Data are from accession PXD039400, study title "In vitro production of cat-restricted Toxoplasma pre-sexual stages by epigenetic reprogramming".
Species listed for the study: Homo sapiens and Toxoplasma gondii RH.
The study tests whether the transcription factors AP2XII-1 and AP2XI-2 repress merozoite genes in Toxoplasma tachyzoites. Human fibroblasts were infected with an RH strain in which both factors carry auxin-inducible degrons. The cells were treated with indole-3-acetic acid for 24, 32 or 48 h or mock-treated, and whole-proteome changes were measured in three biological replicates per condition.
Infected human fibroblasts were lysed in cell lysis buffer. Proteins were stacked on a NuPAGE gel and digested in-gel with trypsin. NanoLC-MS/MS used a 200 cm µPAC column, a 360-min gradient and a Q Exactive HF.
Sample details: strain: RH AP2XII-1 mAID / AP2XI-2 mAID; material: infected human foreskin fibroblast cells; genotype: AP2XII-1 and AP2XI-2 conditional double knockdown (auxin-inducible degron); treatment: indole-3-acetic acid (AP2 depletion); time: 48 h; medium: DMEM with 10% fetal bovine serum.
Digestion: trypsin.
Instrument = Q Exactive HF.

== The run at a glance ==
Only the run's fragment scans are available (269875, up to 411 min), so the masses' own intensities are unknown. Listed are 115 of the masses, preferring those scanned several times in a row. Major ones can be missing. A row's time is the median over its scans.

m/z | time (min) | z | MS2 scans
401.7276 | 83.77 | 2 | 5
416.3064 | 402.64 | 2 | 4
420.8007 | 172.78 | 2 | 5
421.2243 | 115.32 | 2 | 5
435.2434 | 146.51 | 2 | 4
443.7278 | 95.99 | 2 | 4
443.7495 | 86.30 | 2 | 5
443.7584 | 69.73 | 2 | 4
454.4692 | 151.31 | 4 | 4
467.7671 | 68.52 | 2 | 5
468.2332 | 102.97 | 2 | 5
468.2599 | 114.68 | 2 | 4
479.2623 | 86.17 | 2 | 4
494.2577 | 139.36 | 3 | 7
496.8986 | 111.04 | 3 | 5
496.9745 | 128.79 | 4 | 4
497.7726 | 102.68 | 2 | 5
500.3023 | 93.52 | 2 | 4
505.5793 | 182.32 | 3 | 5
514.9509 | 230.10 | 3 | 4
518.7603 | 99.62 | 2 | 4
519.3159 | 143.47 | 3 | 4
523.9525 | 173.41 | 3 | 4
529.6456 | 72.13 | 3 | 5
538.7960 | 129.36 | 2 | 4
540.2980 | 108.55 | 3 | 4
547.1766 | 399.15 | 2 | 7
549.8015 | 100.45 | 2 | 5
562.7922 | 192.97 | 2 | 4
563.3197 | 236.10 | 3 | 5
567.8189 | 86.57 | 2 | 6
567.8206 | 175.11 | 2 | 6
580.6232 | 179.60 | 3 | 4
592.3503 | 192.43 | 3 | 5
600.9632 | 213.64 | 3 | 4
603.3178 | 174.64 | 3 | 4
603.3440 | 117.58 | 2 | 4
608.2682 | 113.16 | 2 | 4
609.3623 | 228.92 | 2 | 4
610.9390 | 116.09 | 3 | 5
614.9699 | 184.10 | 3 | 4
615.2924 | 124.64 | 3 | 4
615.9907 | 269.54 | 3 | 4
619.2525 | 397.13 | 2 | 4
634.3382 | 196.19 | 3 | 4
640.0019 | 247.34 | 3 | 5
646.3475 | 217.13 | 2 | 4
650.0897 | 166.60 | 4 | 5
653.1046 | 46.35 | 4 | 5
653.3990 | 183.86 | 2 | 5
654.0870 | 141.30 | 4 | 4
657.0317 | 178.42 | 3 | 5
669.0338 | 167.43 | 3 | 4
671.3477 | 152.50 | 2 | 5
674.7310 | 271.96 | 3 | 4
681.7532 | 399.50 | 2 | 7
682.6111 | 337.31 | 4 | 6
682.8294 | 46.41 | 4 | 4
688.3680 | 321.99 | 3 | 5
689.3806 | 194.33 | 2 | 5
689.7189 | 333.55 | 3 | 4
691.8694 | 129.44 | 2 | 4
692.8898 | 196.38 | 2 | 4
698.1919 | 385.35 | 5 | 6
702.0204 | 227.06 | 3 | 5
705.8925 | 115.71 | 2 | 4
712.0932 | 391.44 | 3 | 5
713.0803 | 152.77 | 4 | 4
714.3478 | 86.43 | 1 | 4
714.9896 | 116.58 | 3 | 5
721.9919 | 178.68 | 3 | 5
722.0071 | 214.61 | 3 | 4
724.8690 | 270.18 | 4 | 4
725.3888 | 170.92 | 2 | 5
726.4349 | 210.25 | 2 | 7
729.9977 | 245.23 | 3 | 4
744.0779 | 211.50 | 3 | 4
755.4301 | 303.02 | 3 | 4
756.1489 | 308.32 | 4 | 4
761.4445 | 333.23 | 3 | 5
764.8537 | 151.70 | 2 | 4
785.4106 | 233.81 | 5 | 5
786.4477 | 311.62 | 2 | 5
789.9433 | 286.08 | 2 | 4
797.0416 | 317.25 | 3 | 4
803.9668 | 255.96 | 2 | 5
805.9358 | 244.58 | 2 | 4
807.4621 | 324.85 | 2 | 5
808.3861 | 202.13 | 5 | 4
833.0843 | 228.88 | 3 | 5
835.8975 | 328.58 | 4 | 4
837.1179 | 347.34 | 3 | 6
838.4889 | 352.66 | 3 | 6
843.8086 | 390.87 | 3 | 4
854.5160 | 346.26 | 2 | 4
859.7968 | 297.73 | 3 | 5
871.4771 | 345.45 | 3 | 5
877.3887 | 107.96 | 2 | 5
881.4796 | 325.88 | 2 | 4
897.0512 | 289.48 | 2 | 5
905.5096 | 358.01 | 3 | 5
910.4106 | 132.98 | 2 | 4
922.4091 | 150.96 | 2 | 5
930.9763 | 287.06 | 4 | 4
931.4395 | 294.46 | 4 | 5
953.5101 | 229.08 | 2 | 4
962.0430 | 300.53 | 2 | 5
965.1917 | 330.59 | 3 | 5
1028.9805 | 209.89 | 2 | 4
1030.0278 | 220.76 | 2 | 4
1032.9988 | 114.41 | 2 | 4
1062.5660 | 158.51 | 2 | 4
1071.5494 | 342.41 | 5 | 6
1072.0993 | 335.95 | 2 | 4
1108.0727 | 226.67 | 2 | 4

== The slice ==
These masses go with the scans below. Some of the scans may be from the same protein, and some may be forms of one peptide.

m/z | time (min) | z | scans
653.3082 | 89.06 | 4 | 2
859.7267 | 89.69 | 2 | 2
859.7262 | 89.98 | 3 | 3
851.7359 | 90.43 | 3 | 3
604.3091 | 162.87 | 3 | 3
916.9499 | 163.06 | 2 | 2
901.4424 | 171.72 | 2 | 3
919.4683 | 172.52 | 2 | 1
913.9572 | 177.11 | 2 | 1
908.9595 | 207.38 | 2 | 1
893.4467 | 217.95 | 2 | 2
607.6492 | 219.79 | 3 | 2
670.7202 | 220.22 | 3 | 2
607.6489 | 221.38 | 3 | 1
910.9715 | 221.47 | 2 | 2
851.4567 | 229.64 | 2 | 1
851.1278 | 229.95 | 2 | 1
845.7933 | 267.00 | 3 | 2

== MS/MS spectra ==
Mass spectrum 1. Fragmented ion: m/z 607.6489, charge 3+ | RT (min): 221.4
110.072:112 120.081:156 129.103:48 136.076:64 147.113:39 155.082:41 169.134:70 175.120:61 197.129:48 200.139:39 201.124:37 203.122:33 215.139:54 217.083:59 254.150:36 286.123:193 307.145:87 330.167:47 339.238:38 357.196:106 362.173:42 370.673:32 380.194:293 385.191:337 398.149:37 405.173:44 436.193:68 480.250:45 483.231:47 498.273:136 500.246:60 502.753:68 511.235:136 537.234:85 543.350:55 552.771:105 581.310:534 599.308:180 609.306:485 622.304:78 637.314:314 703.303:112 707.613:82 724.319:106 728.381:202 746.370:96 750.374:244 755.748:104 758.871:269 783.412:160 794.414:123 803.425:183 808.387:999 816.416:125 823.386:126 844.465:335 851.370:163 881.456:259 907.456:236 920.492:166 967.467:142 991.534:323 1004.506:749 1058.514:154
What each peak is:
m/z 120.08: immonium F
m/z 129.10: y1-H2O
m/z 147.11: y1
m/z 155.08: b2
m/z 169.13: int. PV-CO
m/z 197.13: int. PV
m/z 215.14: int. LT
m/z 254.15: int. PVG
m/z 286.12: b3
m/z 307.15: y2
m/z 357.20: a4
m/z 385.19: b4
m/z 498.27: b5
m/z 502.75: y9^2
m/z 537.23: y4
m/z 581.31: b6-H2O
m/z 728.38: b7-H2O
m/z 808.39: y7
m/z 907.46: y8
m/z 1004.51: y9
m/z 1058.51: y10-NH3
Match: [Delta:H(2)C(2)]-AGMVLTFAPVGLTTEC[Carbamidomethyl]K
Assignment confidence: very likely
Other contenders: none found
From: Elongation factor 1-alpha (BN1205_013060, A0A0F7US18, Toxoplasma gondii)

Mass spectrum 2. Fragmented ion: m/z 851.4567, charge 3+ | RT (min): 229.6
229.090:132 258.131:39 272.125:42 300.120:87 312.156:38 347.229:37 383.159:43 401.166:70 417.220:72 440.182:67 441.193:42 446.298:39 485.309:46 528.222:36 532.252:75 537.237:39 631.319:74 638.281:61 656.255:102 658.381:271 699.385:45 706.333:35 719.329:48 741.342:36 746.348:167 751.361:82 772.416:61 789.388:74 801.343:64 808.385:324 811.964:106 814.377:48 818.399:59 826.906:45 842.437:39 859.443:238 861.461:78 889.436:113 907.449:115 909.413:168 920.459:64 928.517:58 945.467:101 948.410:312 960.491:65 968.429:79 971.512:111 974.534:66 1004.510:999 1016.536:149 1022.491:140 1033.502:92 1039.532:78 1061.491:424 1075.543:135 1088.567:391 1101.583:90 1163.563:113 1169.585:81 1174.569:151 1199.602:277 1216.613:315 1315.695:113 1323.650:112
What each peak is:
m/z 312.16: b3-H2O
m/z 537.24: y4
m/z 638.28: y5
m/z 751.36: y6
m/z 808.39: y7
m/z 889.44: y8-H2O
m/z 907.45: y8
m/z 1004.51: y9
m/z 1016.54: b10
m/z 1075.54: y10
m/z 1323.65: y12
Match: VETGILKAGM[Oxidation]VLTFAPVGLTTEC[Carbamidomethyl]K selected as M+1
Assignment confidence: very likely
Other contenders: none found
From: Elongation factor 1-alpha (BN1205_013060, A0A0F7US18, Toxoplasma gondii)

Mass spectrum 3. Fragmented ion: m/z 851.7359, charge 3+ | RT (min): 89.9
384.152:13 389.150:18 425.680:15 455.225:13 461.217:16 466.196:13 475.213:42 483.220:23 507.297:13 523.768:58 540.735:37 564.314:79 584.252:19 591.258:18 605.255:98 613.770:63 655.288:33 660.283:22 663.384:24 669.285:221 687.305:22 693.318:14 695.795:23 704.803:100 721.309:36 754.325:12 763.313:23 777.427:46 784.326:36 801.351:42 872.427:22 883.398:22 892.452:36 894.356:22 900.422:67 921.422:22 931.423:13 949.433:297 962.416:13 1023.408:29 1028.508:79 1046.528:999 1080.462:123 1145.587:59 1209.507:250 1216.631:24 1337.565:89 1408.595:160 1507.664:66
What each peak is:
m/z 384.15: int. PGDN
m/z 389.15: int. MEQ
m/z 425.68: b7^2
m/z 475.21: b8^2
m/z 483.22: int. PGDNV
m/z 507.30: y4
m/z 523.77: y10^2
m/z 540.74: b9^2
m/z 564.31: y5
m/z 584.25: b5
m/z 605.26: b10^2
m/z 660.28: b11-H2O^2
m/z 663.38: y6
m/z 669.29: b11^2
m/z 693.32: a6
m/z 695.80: b12-H2O^2
m/z 704.80: b12^2
m/z 721.31: b6
m/z 777.43: y7
m/z 892.45: y8
m/z 1028.51: y10-H2O
m/z 1046.53: y10
m/z 1080.46: b9
m/z 1145.59: y11
m/z 1209.51: b10
m/z 1216.63: y12
m/z 1337.57: b11
m/z 1408.60: b12
m/z 1507.66: b13
Match: SVEMHHEVMEQAVPGDNVGFNVK
Assignment confidence: near certain
Other contenders: none found
From: Elongation factor 1-alpha (BN1205_013060, A0A0F7US18, Toxoplasma gondii)

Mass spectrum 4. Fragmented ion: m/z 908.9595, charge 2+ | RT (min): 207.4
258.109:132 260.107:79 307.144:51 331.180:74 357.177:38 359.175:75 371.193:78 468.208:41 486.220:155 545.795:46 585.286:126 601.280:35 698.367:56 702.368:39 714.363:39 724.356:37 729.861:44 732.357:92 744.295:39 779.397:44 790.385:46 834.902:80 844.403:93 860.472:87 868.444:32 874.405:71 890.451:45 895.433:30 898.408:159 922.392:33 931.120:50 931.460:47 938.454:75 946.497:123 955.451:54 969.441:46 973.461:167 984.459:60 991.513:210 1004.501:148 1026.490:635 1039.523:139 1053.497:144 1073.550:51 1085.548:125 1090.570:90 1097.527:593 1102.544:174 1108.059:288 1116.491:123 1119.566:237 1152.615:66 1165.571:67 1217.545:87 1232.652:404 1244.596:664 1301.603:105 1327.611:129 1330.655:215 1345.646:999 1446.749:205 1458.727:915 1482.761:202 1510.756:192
What each peak is:
m/z 260.11: b3
m/z 307.14: y2
m/z 331.18: a4
m/z 359.18: b4
m/z 702.37: b7-H2O
m/z 729.86: y13^2
m/z 779.40: y14^2
m/z 1026.49: y9
m/z 1097.53: y10
m/z 1244.60: y11
m/z 1345.65: y12
m/z 1458.73: y13
m/z 1482.76: a15
m/z 1510.76: b15
Match: AGMVLTFAPVGLTTEC[Carbamidomethyl]K and a sodium ion in place of a proton (+21.982 Da), position not fixed by the fragments
Assignment confidence: toss-up
Other contenders: none found
From: Elongation factor 1-alpha (BN1205_013060, A0A0F7US18, Toxoplasma gondii), if the peptide is right

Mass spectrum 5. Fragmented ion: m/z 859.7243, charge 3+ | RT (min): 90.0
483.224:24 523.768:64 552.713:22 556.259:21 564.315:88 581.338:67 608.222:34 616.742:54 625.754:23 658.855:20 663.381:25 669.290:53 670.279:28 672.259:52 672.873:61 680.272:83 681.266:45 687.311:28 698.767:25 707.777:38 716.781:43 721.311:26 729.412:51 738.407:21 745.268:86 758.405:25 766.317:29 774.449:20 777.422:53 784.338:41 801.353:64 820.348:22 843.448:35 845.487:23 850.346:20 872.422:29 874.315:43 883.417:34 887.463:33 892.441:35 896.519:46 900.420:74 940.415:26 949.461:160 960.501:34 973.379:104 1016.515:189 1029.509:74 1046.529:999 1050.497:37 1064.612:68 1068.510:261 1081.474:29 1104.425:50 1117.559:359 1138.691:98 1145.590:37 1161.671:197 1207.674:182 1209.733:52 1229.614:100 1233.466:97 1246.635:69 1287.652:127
Against scan 3, this peptide measures about 23.97 Da heavier. Recurring here: scan 3's b6, y5, y6, y7, y8, y10, y10^2 and y11. Moved by the same mass, divided by the ion's charge: scan 3's b9 to 1104.43, b9^2 to 552.71, b10 to 1233.47, b11^2 to 681.27, b12^2 to 716.78.
What each peak is:
m/z 483.22: int. PGDNV
m/z 523.77: y10^2
m/z 552.71: b9^2
m/z 564.32: y5
m/z 608.22: b10-H2O^2
m/z 663.38: y6
m/z 672.26: b11-H2O^2
m/z 681.27: b11^2
m/z 707.78: b12-H2O^2
m/z 716.78: b12^2
m/z 721.31: b6
m/z 766.32: b13^2
m/z 777.42: y7
m/z 874.32: b7
m/z 892.44: y8
m/z 949.46: y9
m/z 973.38: b8
m/z 1029.51: y10-NH3
m/z 1046.53: y10
m/z 1104.43: b9
m/z 1145.59: y11
m/z 1233.47: b10
Match: SVEMHHEVMEQAVPGDNVGFNVK and an aluminium ion in place of three protons (+23.958 Da), position not fixed by the fragments
Assignment confidence: very likely
Other contenders: none found
From: Elongation factor 1-alpha (BN1205_013060, A0A0F7US18, Toxoplasma gondii)

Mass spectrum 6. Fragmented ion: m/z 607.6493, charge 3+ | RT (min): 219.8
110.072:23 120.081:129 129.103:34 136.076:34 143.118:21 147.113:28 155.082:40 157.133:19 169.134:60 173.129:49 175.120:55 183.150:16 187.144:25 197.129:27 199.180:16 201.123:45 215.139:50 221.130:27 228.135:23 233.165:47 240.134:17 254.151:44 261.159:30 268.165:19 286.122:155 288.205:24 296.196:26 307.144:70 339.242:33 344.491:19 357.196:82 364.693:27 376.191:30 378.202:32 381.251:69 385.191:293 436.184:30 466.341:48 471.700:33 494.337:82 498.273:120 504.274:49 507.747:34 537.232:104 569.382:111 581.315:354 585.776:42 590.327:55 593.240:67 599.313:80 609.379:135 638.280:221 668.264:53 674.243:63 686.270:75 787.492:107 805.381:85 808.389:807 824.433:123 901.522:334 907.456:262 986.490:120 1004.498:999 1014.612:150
The same precursor as scan 1, but 2 min earlier. Shared peaks include scan 1's b4, b5, y1, y2, y4, y7, y8 and y9.
What each peak is:
m/z 120.08: immonium F
m/z 129.10: y1-H2O
m/z 147.11: y1
m/z 155.08: b2
m/z 169.13: int. PV-CO
m/z 187.14: int. LT-CO
m/z 197.13: int. PV
m/z 215.14: int. LT
m/z 254.15: int. PVG
m/z 268.17: int. APV
m/z 286.12: b3
m/z 307.14: y2
m/z 357.20: a4
m/z 376.19: y6^2
m/z 385.19: b4
m/z 436.18: y3
m/z 498.27: b5
m/z 537.23: y4
m/z 581.32: b6-H2O
m/z 599.31: b6
m/z 638.28: y5
m/z 808.39: y7
m/z 907.46: y8
m/z 986.49: y9-H2O
m/z 1004.50: y9
Match: [Delta:H(2)C(2)]-AGMVLTFAPVGLTTEC[Carbamidomethyl]K
Assignment confidence: very likely
Other contenders: none found
From: Elongation factor 1-alpha (BN1205_013060, A0A0F7US18, Toxoplasma gondii)

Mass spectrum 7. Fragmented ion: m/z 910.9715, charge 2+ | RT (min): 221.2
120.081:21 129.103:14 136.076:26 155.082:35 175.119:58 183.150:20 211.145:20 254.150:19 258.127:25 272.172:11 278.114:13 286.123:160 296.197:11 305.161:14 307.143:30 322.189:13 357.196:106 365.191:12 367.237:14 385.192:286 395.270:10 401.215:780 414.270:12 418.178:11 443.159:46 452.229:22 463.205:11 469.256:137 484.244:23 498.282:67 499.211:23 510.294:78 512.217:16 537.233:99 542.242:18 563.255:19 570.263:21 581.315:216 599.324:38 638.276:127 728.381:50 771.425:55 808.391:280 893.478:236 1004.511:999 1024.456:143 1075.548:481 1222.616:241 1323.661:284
The same neutral mass as scan 6, at another charge. Shared peaks include scan 6's b2, b3, b4, b6, y2, y4, y7 and y9.
What each peak is:
m/z 120.08: immonium F
m/z 129.10: y1-H2O
m/z 155.08: b2
m/z 254.15: int. PVG
m/z 258.13: a3
m/z 286.12: b3
m/z 307.14: y2
m/z 357.20: a4
m/z 367.24: int. PVGL
m/z 385.19: b4
m/z 418.18: y3-H2O
m/z 537.23: y4
m/z 581.32: b6-H2O
m/z 599.32: b6
m/z 728.38: b7-H2O
m/z 808.39: y7
m/z 1004.51: y9
m/z 1075.55: y10
m/z 1222.62: y11
m/z 1323.66: y12
Match: [Delta:H(2)C(2)]-AGMVLTFAPVGLTTEC[Carbamidomethyl]K
Assignment confidence: very likely
Other contenders: none found
From: Elongation factor 1-alpha (BN1205_013060, A0A0F7US18, Toxoplasma gondii)

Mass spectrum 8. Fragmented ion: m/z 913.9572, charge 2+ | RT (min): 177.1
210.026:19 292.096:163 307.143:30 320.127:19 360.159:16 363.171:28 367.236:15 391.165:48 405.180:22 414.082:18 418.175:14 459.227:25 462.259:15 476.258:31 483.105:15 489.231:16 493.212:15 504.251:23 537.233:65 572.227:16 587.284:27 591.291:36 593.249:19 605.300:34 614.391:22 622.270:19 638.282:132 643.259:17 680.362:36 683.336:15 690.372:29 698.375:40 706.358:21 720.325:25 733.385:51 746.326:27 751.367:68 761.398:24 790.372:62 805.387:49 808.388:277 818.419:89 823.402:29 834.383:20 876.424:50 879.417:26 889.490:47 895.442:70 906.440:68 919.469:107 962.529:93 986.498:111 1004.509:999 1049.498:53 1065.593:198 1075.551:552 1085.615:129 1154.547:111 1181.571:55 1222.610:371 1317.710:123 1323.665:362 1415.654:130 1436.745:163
Relative to scan 7, this peptide measures about 5.97 Da heavier. Shared peaks include scan 7's y2, y4, y7, y9, y10, y11 and y12. Moved by the same mass: scan 7's b3 to 292.10, b4 to 391.17, b6 to 605.30.
What each peak is:
m/z 292.10: b3
m/z 307.14: y2
m/z 320.13: int. GM[Dioxidation]V
m/z 363.17: a4
m/z 367.24: int. PVGL
m/z 391.17: b4
m/z 418.18: y3-H2O
m/z 476.26: a5
m/z 504.25: b5
m/z 537.23: y4
m/z 587.28: b6-H2O
m/z 605.30: b6
m/z 638.28: y5
m/z 751.37: y6
m/z 790.37: y7-H2O
m/z 805.39: b8-H2O
m/z 808.39: y7
m/z 823.40: b8
m/z 986.50: y9-H2O
m/z 1004.51: y9
m/z 1075.55: y10
m/z 1222.61: y11
m/z 1323.67: y12
m/z 1436.75: y13
Match: AGM[Dioxidation]VLTFAPVGLTTEC[Carbamidomethyl]K
Assignment confidence: very likely
Other contenders: none found
From: Elongation factor 1-alpha (BN1205_013060, A0A0F7US18, Toxoplasma gondii)

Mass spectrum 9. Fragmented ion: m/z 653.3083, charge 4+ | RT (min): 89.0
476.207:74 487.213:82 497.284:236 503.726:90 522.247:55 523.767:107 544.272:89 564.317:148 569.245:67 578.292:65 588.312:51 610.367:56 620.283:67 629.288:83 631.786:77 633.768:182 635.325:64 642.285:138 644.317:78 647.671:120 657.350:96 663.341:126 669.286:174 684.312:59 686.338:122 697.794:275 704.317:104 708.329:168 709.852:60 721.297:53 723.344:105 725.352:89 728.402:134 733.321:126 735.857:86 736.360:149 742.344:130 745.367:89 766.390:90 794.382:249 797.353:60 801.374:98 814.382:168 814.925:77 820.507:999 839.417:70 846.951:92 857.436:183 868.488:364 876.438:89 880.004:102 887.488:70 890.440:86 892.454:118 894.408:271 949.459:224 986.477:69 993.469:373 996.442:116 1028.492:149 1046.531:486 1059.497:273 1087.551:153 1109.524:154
What each peak is:
m/z 503.73: b8^2
m/z 523.77: y10^2
m/z 564.32: y5
m/z 569.25: b9^2
m/z 633.77: b10^2
m/z 697.79: b11^2
m/z 733.32: b12^2
m/z 794.38: y15-NH3^2
m/z 892.45: y8
m/z 1046.53: y10
Match: SVEMHH[Carbamidomethyl]EVMEQAVPGDNVGFNVK
Assignment confidence: long shot
Other contenders: SVEMH[Carbamidomethyl]HEVMEQAVPGDNVGFNVK, long shot
These differ only in where the modification sits.
From: Elongation factor 1-alpha (BN1205_013060, A0A0F7US18, Toxoplasma gondii), if the peptide is right

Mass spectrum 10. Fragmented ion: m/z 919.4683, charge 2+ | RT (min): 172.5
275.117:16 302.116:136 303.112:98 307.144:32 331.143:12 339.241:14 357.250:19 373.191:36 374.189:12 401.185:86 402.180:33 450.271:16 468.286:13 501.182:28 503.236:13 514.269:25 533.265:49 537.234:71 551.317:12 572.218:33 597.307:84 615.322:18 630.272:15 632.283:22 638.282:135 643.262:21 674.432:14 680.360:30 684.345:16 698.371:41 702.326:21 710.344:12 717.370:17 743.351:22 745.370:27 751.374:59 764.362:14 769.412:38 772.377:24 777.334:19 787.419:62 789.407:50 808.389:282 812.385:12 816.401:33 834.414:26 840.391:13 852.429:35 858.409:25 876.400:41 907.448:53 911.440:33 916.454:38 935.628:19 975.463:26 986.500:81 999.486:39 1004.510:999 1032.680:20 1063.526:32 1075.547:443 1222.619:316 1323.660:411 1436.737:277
Against scan 8, this peptide measures about 11.02 Da heavier. Shared peaks include that scan's y5, y6, y7, y9, y10, y11, y12 and y13. Shifted by that mass: that scan's b3 to 303.11, b4 to 402.18, b8 to 834.41.
What each peak is:
m/z 275.12: a3
m/z 303.11: b3
m/z 307.14: y2
m/z 402.18: b4
m/z 468.29: int. PVGLT
m/z 537.23: y4
m/z 638.28: y5
m/z 745.37: b7-H2O
m/z 751.37: y6
m/z 808.39: y7
m/z 816.40: b8-H2O
m/z 834.41: b8
m/z 907.45: y8
m/z 986.50: y9-H2O
m/z 1004.51: y9
m/z 1075.55: y10
m/z 1222.62: y11
m/z 1323.66: y12
m/z 1436.74: y13
Match: [Carbamyl]-AGMVLTFAPVGLTTEC[Carbamidomethyl]K
Assignment confidence: likely
Other contenders: none found
From: Elongation factor 1-alpha (BN1205_013060, A0A0F7US18, Toxoplasma gondii), if the peptide is right

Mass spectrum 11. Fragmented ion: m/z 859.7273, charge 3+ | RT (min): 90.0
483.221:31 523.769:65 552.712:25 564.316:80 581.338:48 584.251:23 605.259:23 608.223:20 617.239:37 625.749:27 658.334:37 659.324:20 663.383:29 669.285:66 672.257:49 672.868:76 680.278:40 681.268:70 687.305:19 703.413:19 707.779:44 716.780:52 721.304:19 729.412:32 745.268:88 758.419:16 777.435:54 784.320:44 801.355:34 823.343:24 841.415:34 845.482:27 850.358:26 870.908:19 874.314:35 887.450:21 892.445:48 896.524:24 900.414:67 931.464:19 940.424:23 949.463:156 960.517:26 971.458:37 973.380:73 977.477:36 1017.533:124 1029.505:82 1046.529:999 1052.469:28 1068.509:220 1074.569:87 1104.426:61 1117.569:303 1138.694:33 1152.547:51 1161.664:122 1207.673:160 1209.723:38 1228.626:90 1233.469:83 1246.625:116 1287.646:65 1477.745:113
The same precursor as scan 5 and at about the same time. Recurring here: that scan's b12^2, y5, y6, y7, y8, y9, y10 and y10^2.
What each peak is:
m/z 483.22: int. PGDNV
m/z 523.77: y10^2
m/z 552.71: b9^2
m/z 564.32: y5
m/z 584.25: b5
m/z 608.22: b10-H2O^2
m/z 617.24: b10^2
m/z 663.38: y6
m/z 672.26: b11-H2O^2
m/z 681.27: b11^2
m/z 707.78: b12-H2O^2
m/z 716.78: b12^2
m/z 721.30: b6
m/z 777.44: y7
m/z 874.31: b7
m/z 892.45: y8
m/z 931.46: y9-H2O
m/z 949.46: y9
m/z 973.38: b8
m/z 1029.51: y10-NH3
m/z 1046.53: y10
m/z 1104.43: b9
m/z 1233.47: b10
Match: SVEMHHEVMEQAVPGDNVGFNVK and an aluminium ion in place of three protons (+23.958 Da), position not fixed by the fragments
Assignment confidence: very likely
Other contenders: none found
From: Elongation factor 1-alpha (BN1205_013060, A0A0F7US18, Toxoplasma gondii)

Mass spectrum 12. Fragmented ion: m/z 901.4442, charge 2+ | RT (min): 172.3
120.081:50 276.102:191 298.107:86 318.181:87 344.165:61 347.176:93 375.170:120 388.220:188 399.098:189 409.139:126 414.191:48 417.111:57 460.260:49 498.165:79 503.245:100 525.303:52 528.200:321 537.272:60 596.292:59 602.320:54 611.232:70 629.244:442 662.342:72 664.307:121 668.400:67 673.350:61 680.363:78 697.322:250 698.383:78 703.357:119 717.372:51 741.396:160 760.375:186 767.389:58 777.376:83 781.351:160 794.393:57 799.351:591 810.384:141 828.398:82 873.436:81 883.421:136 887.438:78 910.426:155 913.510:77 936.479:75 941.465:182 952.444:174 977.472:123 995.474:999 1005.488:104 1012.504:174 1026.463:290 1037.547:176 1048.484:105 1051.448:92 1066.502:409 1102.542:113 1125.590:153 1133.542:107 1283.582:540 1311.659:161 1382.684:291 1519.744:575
What each peak is:
m/z 120.08: immonium F
m/z 276.10: b3
m/z 298.11: y2
m/z 347.18: a4
m/z 375.17: b4
m/z 409.14: y3-H2O
m/z 525.30: b6-CH4SO
m/z 528.20: y4
m/z 611.23: y5-H2O
m/z 629.24: y5
m/z 799.35: y7
m/z 828.40: y15-H2O^2
m/z 995.47: y9
m/z 1066.50: y10
Match: AGM[Oxidation]VLTFAPVGLTTEC[Trioxidation]K
Assignment confidence: toss-up
Other contenders: none found
From: Elongation factor 1-alpha (BN1205_013060, A0A0F7US18, Toxoplasma gondii), if the peptide is right

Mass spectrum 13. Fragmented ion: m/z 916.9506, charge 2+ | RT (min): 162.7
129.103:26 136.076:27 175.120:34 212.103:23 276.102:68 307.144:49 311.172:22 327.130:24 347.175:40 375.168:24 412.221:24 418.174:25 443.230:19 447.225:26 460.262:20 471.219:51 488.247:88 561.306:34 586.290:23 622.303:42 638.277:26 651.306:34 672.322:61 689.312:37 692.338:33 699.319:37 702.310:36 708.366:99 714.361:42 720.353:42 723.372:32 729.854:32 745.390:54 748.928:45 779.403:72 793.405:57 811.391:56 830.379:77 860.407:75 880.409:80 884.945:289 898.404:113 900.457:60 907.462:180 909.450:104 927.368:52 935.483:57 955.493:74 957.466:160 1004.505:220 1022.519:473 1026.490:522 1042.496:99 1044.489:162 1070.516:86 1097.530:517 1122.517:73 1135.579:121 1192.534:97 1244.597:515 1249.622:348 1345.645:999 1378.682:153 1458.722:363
What each peak is:
m/z 129.10: y1-H2O
m/z 212.10: b3-CH4SO
m/z 276.10: b3
m/z 307.14: y2
m/z 311.17: b4-CH4SO
m/z 347.18: a4
m/z 375.17: b4
m/z 460.26: a5
m/z 488.25: b5
m/z 779.40: y14^2
m/z 830.38: y7
m/z 884.95: p-CH4SO^2
m/z 1026.49: y9
m/z 1097.53: y10
m/z 1244.60: y11
m/z 1345.65: y12
m/z 1458.72: y13
Match: AGM[Oxidation]VLTFAPVGLTTEC[Carbamidomethyl]K + a sodium ion in place of a proton (+21.982 Da) (site open)
Assignment confidence: very likely
Other contenders: none found
From: Elongation factor 1-alpha (BN1205_013060, A0A0F7US18, Toxoplasma gondii)

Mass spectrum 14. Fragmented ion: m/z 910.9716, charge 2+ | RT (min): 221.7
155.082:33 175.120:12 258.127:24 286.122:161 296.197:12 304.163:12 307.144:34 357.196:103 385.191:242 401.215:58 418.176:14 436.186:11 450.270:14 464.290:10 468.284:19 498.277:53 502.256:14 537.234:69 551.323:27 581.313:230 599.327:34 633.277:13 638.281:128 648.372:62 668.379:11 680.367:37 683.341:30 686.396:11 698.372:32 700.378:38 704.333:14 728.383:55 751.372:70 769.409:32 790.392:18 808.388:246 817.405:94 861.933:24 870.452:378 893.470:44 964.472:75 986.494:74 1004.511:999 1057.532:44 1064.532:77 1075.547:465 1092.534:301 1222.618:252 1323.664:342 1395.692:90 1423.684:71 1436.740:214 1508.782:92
The same precursor as scan 7. Recurring here: scan 7's b6, y2, y4, y7, y9, y10, y11 and y12.
What each peak is:
m/z 155.08: b2
m/z 258.13: a3
m/z 286.12: b3
m/z 307.14: y2
m/z 357.20: a4
m/z 385.19: b4
m/z 418.18: y3-H2O
m/z 436.19: y3
m/z 468.28: int. PVGLT
m/z 498.28: b5
m/z 537.23: y4
m/z 581.31: b6-H2O
m/z 599.33: b6
m/z 638.28: y5
m/z 728.38: b7-H2O
m/z 751.37: y6
m/z 808.39: y7
m/z 986.49: y9-H2O
m/z 1004.51: y9
m/z 1057.53: y10-H2O
m/z 1075.55: y10
m/z 1222.62: y11
m/z 1323.66: y12
m/z 1436.74: y13
Match: [Delta:H(2)C(2)]-AGMVLTFAPVGLTTEC[Carbamidomethyl]K
Assignment confidence: very likely
Other contenders: none found
From: Elongation factor 1-alpha (BN1205_013060, A0A0F7US18, Toxoplasma gondii)

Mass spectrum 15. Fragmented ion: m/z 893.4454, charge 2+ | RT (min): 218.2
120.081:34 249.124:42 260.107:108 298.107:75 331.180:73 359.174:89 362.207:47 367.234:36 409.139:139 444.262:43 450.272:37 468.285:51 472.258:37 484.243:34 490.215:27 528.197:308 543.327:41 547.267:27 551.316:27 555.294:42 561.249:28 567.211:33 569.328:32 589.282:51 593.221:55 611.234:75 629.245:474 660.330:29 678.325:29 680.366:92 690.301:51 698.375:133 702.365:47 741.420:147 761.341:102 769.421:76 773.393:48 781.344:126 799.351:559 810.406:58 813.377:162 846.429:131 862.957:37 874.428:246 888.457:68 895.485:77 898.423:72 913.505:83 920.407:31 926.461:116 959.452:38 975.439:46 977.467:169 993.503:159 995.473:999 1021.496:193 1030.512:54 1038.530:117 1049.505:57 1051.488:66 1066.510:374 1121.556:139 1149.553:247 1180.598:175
What each peak is:
m/z 120.08: immonium F
m/z 249.12: int. TF
m/z 260.11: b3
m/z 298.11: y2
m/z 331.18: a4
m/z 359.17: b4
m/z 362.21: int. LTF
m/z 367.23: int. PVGL
m/z 409.14: y3-H2O
m/z 444.26: a5
m/z 468.29: int. PVGLT
m/z 472.26: b5
m/z 528.20: y4
m/z 555.29: b6-H2O
m/z 569.33: int. PVGLTT
m/z 611.23: y5-H2O
m/z 629.25: y5
m/z 702.37: b7-H2O
m/z 781.34: y7-H2O
m/z 799.35: y7
m/z 898.42: y8
m/z 977.47: y9-H2O
m/z 995.47: y9
m/z 1066.51: y10
Match: AGMVLTFAPVGLTTEC[Trioxidation]K
Assignment confidence: toss-up
Other contenders: none found
From: Elongation factor 1-alpha (BN1205_013060, A0A0F7US18, Toxoplasma gondii), if the peptide is right

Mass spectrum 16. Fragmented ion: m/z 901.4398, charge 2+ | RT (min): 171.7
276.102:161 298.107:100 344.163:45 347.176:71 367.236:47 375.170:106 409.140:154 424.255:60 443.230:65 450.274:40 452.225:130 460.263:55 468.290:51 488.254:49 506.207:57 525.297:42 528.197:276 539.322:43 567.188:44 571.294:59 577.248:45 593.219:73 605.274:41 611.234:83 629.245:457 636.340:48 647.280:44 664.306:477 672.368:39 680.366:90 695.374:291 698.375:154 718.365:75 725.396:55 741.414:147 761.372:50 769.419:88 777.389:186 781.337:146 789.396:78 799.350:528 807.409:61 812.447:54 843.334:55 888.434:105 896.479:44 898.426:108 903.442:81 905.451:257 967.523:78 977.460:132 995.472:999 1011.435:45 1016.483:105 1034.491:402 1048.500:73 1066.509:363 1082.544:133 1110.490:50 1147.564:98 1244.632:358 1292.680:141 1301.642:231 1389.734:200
Relative to scan 13, this peptide measures about 31.02 Da lighter. Shared peaks include that scan's b3, b4 and b5. Shifted by that mass: that scan's y7 to 799.35, y9 to 995.47, y10 to 1066.51.
What each peak is:
m/z 276.10: b3
m/z 298.11: y2
m/z 347.18: a4
m/z 367.24: int. PVGL
m/z 375.17: b4
m/z 409.14: y3-H2O
m/z 424.26: b5-CH4SO
m/z 460.26: a5
m/z 488.25: b5
m/z 528.20: y4
m/z 571.29: b6-H2O
m/z 611.23: y5-H2O
m/z 629.25: y5
m/z 672.37: b7-CH4SO
m/z 718.37: b7-H2O
m/z 781.34: y7-H2O
m/z 789.40: b8-H2O
m/z 799.35: y7
m/z 807.41: b8
m/z 898.43: y8
m/z 977.46: y9-H2O
m/z 995.47: y9
m/z 1048.50: y10-H2O
m/z 1066.51: y10
Match: AGM[Oxidation]VLTFAPVGLTTEC[Trioxidation]K
Assignment confidence: very likely
Other contenders: none found
From: Elongation factor 1-alpha (BN1205_013060, A0A0F7US18, Toxoplasma gondii)

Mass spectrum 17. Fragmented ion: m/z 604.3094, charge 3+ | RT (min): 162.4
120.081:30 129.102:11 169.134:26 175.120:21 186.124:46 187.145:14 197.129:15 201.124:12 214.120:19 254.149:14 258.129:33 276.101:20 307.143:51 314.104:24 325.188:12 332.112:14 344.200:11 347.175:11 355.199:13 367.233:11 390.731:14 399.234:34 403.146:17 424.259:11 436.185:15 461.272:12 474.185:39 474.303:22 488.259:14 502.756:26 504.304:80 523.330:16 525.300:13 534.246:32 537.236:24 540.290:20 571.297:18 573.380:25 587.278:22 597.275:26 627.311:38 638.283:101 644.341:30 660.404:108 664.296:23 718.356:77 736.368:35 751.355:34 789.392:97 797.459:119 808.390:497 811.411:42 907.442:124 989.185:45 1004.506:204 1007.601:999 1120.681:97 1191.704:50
Against scan 16, the neutral mass is about 9.04 Da heavier. Recurring here: that scan's b3 and b5. Shifted by that mass: that scan's y2 to 307.14, y4 to 537.24, y5 to 638.28, y7 to 808.39, y9 to 1004.51.
What each peak is:
m/z 120.08: immonium F
m/z 129.10: y1-H2O
m/z 254.15: int. PVG
m/z 276.10: b3
m/z 307.14: y2
m/z 325.19: int. APVG
m/z 367.23: int. PVGL
m/z 436.19: y3
m/z 461.27: int. VLTF
m/z 488.26: b5
m/z 502.76: y9^2
m/z 525.30: b6-CH4SO
m/z 537.24: y4
m/z 571.30: b6-H2O
m/z 638.28: y5
m/z 718.36: b7-H2O
m/z 736.37: b7
m/z 751.36: y6
m/z 789.39: b8-H2O
m/z 808.39: y7
m/z 907.44: y8
m/z 1004.51: y9
Match: AGM[Oxidation]VLTFAPVGLTTEC[Carbamidomethyl]K
Assignment confidence: near certain
Other contenders: none found
From: Elongation factor 1-alpha (BN1205_013060, A0A0F7US18, Toxoplasma gondii)
Probable co-eluting peptide: NVDTDAALPLHSVLSVR, 3+, precursor 603.00. Ions: y1 175.12, b2 214.12, y4 474.30, y6 660.40, y7 797.46, y9 1007.60, y10 1120.68

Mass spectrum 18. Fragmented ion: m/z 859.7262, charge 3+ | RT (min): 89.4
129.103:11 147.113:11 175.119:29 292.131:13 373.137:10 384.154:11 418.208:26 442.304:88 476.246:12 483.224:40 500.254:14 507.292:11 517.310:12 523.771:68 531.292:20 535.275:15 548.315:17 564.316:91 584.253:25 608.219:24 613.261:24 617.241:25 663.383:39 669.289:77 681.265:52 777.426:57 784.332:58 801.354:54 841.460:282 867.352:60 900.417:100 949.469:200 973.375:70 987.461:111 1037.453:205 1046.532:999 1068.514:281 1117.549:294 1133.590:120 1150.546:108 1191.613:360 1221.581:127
Same precursor as scan 11. A modification may sit on another residue here, which would move the fragments between the two sites. The peaks in common include scan 11's b10^2, b11^2, y5, y6, y7, y9, y10 and y10^2.
What each peak is:
m/z 129.10: y1-H2O
m/z 147.11: y1
m/z 373.14: b6^2
m/z 384.15: int. PGDN
m/z 418.21: int. NVGF
m/z 483.22: int. PGDNV
m/z 507.29: y4
m/z 523.77: y10^2
m/z 564.32: y5
m/z 608.22: b5
m/z 617.24: b10^2
m/z 663.38: y6
m/z 681.27: b11^2
m/z 777.43: y7
m/z 949.47: y9
m/z 973.38: b8
m/z 1046.53: y10
Match: SVEMHHEVMEQAVPGDNVGFNVK and an aluminium ion in place of three protons (+23.958 Da), position not fixed by the fragments
Assignment confidence: very likely
Other contenders: none found
From: Elongation factor 1-alpha (BN1205_013060, A0A0F7US18, Toxoplasma gondii)

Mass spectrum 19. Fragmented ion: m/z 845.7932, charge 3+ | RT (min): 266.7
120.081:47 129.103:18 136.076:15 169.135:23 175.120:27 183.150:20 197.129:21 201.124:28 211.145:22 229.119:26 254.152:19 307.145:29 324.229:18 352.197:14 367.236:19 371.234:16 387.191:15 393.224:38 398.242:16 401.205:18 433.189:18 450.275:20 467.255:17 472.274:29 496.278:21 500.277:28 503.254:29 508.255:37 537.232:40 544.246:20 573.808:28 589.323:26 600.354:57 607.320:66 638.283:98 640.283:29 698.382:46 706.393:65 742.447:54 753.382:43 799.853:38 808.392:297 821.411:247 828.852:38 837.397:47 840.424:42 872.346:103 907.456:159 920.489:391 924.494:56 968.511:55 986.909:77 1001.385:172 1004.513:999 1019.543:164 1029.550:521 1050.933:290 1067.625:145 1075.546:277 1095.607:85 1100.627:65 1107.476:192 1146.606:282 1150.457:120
Compared with scan 8, this peptide measures about 708.46 Da heavier. The peaks in common include scan 8's y2, y4, y5, y7, y9 and y10.
What each peak is:
m/z 120.08: immonium F
m/z 129.10: y1-H2O
m/z 201.12: a2
m/z 229.12: b2
m/z 254.15: int. PVG
m/z 307.15: y2
m/z 367.24: int. PVGL
m/z 371.23: b7^2
m/z 387.19: b4
m/z 398.24: b8-NH3^2
m/z 401.21: int. ETGI
m/z 500.28: b5
m/z 537.23: y4
m/z 638.28: y5
m/z 808.39: y7
m/z 907.46: y8
m/z 1004.51: y9
m/z 1075.55: y10
Match: VETGILKAGMVLTFAPVGLTTEC[Carbamidomethyl]K
Assignment confidence: very likely
Other contenders: none found
From: Elongation factor 1-alpha (BN1205_013060, A0A0F7US18, Toxoplasma gondii)

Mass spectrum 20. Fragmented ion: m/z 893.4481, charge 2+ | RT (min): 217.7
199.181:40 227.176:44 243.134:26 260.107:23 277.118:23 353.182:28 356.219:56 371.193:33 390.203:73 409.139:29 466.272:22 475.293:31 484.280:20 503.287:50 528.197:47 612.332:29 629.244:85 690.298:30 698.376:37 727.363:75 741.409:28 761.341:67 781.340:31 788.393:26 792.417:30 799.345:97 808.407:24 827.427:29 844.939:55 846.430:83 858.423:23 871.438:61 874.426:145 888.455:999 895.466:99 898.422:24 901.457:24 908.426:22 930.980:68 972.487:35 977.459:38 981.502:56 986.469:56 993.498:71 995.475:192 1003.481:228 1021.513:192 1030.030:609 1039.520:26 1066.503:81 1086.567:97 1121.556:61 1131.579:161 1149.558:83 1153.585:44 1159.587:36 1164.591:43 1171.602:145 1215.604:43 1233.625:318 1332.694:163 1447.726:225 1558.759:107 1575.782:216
What each peak is: none made
Match: no reliable match

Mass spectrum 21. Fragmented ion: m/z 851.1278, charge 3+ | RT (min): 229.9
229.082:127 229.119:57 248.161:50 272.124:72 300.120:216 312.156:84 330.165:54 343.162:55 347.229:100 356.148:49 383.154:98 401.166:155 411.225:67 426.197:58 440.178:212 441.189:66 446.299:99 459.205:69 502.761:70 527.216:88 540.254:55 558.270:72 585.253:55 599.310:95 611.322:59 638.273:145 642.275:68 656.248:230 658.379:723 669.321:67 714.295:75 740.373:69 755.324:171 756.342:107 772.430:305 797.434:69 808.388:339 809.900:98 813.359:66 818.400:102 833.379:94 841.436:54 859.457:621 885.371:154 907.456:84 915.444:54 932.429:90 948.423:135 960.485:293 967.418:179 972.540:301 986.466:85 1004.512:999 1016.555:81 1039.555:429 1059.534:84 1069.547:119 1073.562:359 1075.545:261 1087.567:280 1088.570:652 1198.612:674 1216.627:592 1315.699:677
Compared with scan 19, the neutral mass is about 16.00 Da heavier. The peaks in common include that scan's b2, y5, y7, y8, y9 and y10.
What each peak is:
m/z 229.12: b2
m/z 312.16: b3-H2O
m/z 330.17: b3
m/z 502.76: y9^2
m/z 638.27: y5
m/z 808.39: y7
m/z 907.46: y8
m/z 1004.51: y9
m/z 1016.56: b10
m/z 1075.55: y10
Match: VETGILKAGM[Oxidation]VLTFAPVGLTTEC[Carbamidomethyl]K
Assignment confidence: very likely
Other contenders: none found
From: Elongation factor 1-alpha (BN1205_013060, A0A0F7US18, Toxoplasma gondii)

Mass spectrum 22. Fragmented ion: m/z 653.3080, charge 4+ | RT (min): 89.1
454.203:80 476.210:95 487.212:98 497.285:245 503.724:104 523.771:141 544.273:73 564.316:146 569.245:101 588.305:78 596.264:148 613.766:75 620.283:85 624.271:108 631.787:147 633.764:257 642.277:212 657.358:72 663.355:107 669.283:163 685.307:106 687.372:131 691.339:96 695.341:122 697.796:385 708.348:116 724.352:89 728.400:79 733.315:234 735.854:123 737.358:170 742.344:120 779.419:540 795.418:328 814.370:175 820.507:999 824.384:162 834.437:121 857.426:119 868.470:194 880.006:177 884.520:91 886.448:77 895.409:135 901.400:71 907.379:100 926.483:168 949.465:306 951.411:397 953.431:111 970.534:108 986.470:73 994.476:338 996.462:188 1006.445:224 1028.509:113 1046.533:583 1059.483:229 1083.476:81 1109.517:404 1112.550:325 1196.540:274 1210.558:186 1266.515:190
What each peak is:
m/z 503.72: b8^2
m/z 523.77: y10^2
m/z 564.32: y5
m/z 569.25: b9^2
m/z 633.76: b10^2
m/z 697.80: b11^2
m/z 733.32: b12^2
m/z 737.36: y14^2
m/z 907.38: b7
m/z 949.47: y9
m/z 1006.45: b8
m/z 1028.51: y10-H2O
m/z 1046.53: y10
m/z 1266.52: b10
Match: SVEMHH[Carbamidomethyl]EVMEQAVPGDNVGFNVK
Assignment confidence: long shot
Other contenders: SVEMH[Carbamidomethyl]HEVMEQAVPGDNVGFNVK, long shot
These differ only in where the modification sits.
From: Elongation factor 1-alpha (BN1205_013060, A0A0F7US18, Toxoplasma gondii), if the peptide is right

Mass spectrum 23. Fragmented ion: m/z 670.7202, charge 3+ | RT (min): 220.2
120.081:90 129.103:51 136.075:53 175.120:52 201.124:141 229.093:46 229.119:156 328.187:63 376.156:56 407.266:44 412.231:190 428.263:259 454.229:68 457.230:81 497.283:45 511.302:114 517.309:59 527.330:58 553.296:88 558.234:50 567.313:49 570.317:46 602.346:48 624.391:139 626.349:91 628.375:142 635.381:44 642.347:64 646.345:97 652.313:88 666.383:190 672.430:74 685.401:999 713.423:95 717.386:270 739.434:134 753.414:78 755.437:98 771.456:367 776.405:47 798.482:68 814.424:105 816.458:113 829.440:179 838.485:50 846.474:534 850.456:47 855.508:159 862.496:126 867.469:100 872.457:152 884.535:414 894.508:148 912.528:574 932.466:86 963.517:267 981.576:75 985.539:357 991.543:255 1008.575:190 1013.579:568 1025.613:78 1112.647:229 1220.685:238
What each peak is: none made
Match: unassigned

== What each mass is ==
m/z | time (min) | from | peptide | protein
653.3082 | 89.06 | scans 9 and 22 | SVEMHH[Carbamidomethyl]EVMEQAVPGDNVGFNVK (only a guess) | Elongation factor 1-alpha (A0A0F7US18), if the peptide is right
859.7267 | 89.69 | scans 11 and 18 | SVEMHHEVMEQAVPGDNVGFNVK with an aluminium ion in place of three protons (+23.958 Da); the site is not settled | Elongation factor 1-alpha (A0A0F7US18)
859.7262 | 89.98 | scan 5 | SVEMHHEVMEQAVPGDNVGFNVK, carrying an aluminium ion in place of three protons (+23.958 Da) at an undetermined site | Elongation factor 1-alpha (A0A0F7US18)
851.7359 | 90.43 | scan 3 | SVEMHHEVMEQAVPGDNVGFNVK | Elongation factor 1-alpha (A0A0F7US18)
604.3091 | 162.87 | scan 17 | AGM[Oxidation]VLTFAPVGLTTEC[Carbamidomethyl]K | Elongation factor 1-alpha (A0A0F7US18)
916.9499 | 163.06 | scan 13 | AGM[Oxidation]VLTFAPVGLTTEC[Carbamidomethyl]K + a sodium ion in place of a proton (+21.982 Da) (site open) | Elongation factor 1-alpha (A0A0F7US18)
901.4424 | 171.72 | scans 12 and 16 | AGM[Oxidation]VLTFAPVGLTTEC[Trioxidation]K | Elongation factor 1-alpha (A0A0F7US18)
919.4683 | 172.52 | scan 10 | [Carbamyl]-AGMVLTFAPVGLTTEC[Carbamidomethyl]K (uncertain) | Elongation factor 1-alpha (A0A0F7US18), if the peptide is right
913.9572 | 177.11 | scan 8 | AGM[Dioxidation]VLTFAPVGLTTEC[Carbamidomethyl]K | Elongation factor 1-alpha (A0A0F7US18)
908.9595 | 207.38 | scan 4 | AGMVLTFAPVGLTTEC[Carbamidomethyl]K with a sodium ion in place of a proton (+21.982 Da) (unlocalised) (only a guess) | Elongation factor 1-alpha (A0A0F7US18), if the peptide is right
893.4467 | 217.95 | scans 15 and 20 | AGMVLTFAPVGLTTEC[Trioxidation]K (only a guess) | Elongation factor 1-alpha (A0A0F7US18), if the peptide is right
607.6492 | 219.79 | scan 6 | [Delta:H(2)C(2)]-AGMVLTFAPVGLTTEC[Carbamidomethyl]K | Elongation factor 1-alpha (A0A0F7US18)
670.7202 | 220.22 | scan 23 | unknown | -
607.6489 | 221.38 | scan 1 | [Delta:H(2)C(2)]-AGMVLTFAPVGLTTEC[Carbamidomethyl]K | Elongation factor 1-alpha (A0A0F7US18)
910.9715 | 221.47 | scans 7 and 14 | [Delta:H(2)C(2)]-AGMVLTFAPVGLTTEC[Carbamidomethyl]K | Elongation factor 1-alpha (A0A0F7US18)
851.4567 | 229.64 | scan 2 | VETGILKAGM[Oxidation]VLTFAPVGLTTEC[Carbamidomethyl]K selected as M+1 | Elongation factor 1-alpha (A0A0F7US18)
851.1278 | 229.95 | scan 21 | VETGILKAGM[Oxidation]VLTFAPVGLTTEC[Carbamidomethyl]K | Elongation factor 1-alpha (A0A0F7US18)
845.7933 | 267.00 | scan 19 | VETGILKAGMVLTFAPVGLTTEC[Carbamidomethyl]K | Elongation factor 1-alpha (A0A0F7US18)

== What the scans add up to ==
- Scans 1, 2, 3, 5, 6, 7, 8, 11, 13, 14, 16, 17, 18, 19 and 21: 3 peptides of Elongation factor 1-alpha (BN1205_013060, A0A0F7US18, Toxoplasma gondii). These scans cover residues 253-299 of its 448 residues. Scans 4, 9, 10, 12, 15 and 22 may belong here too.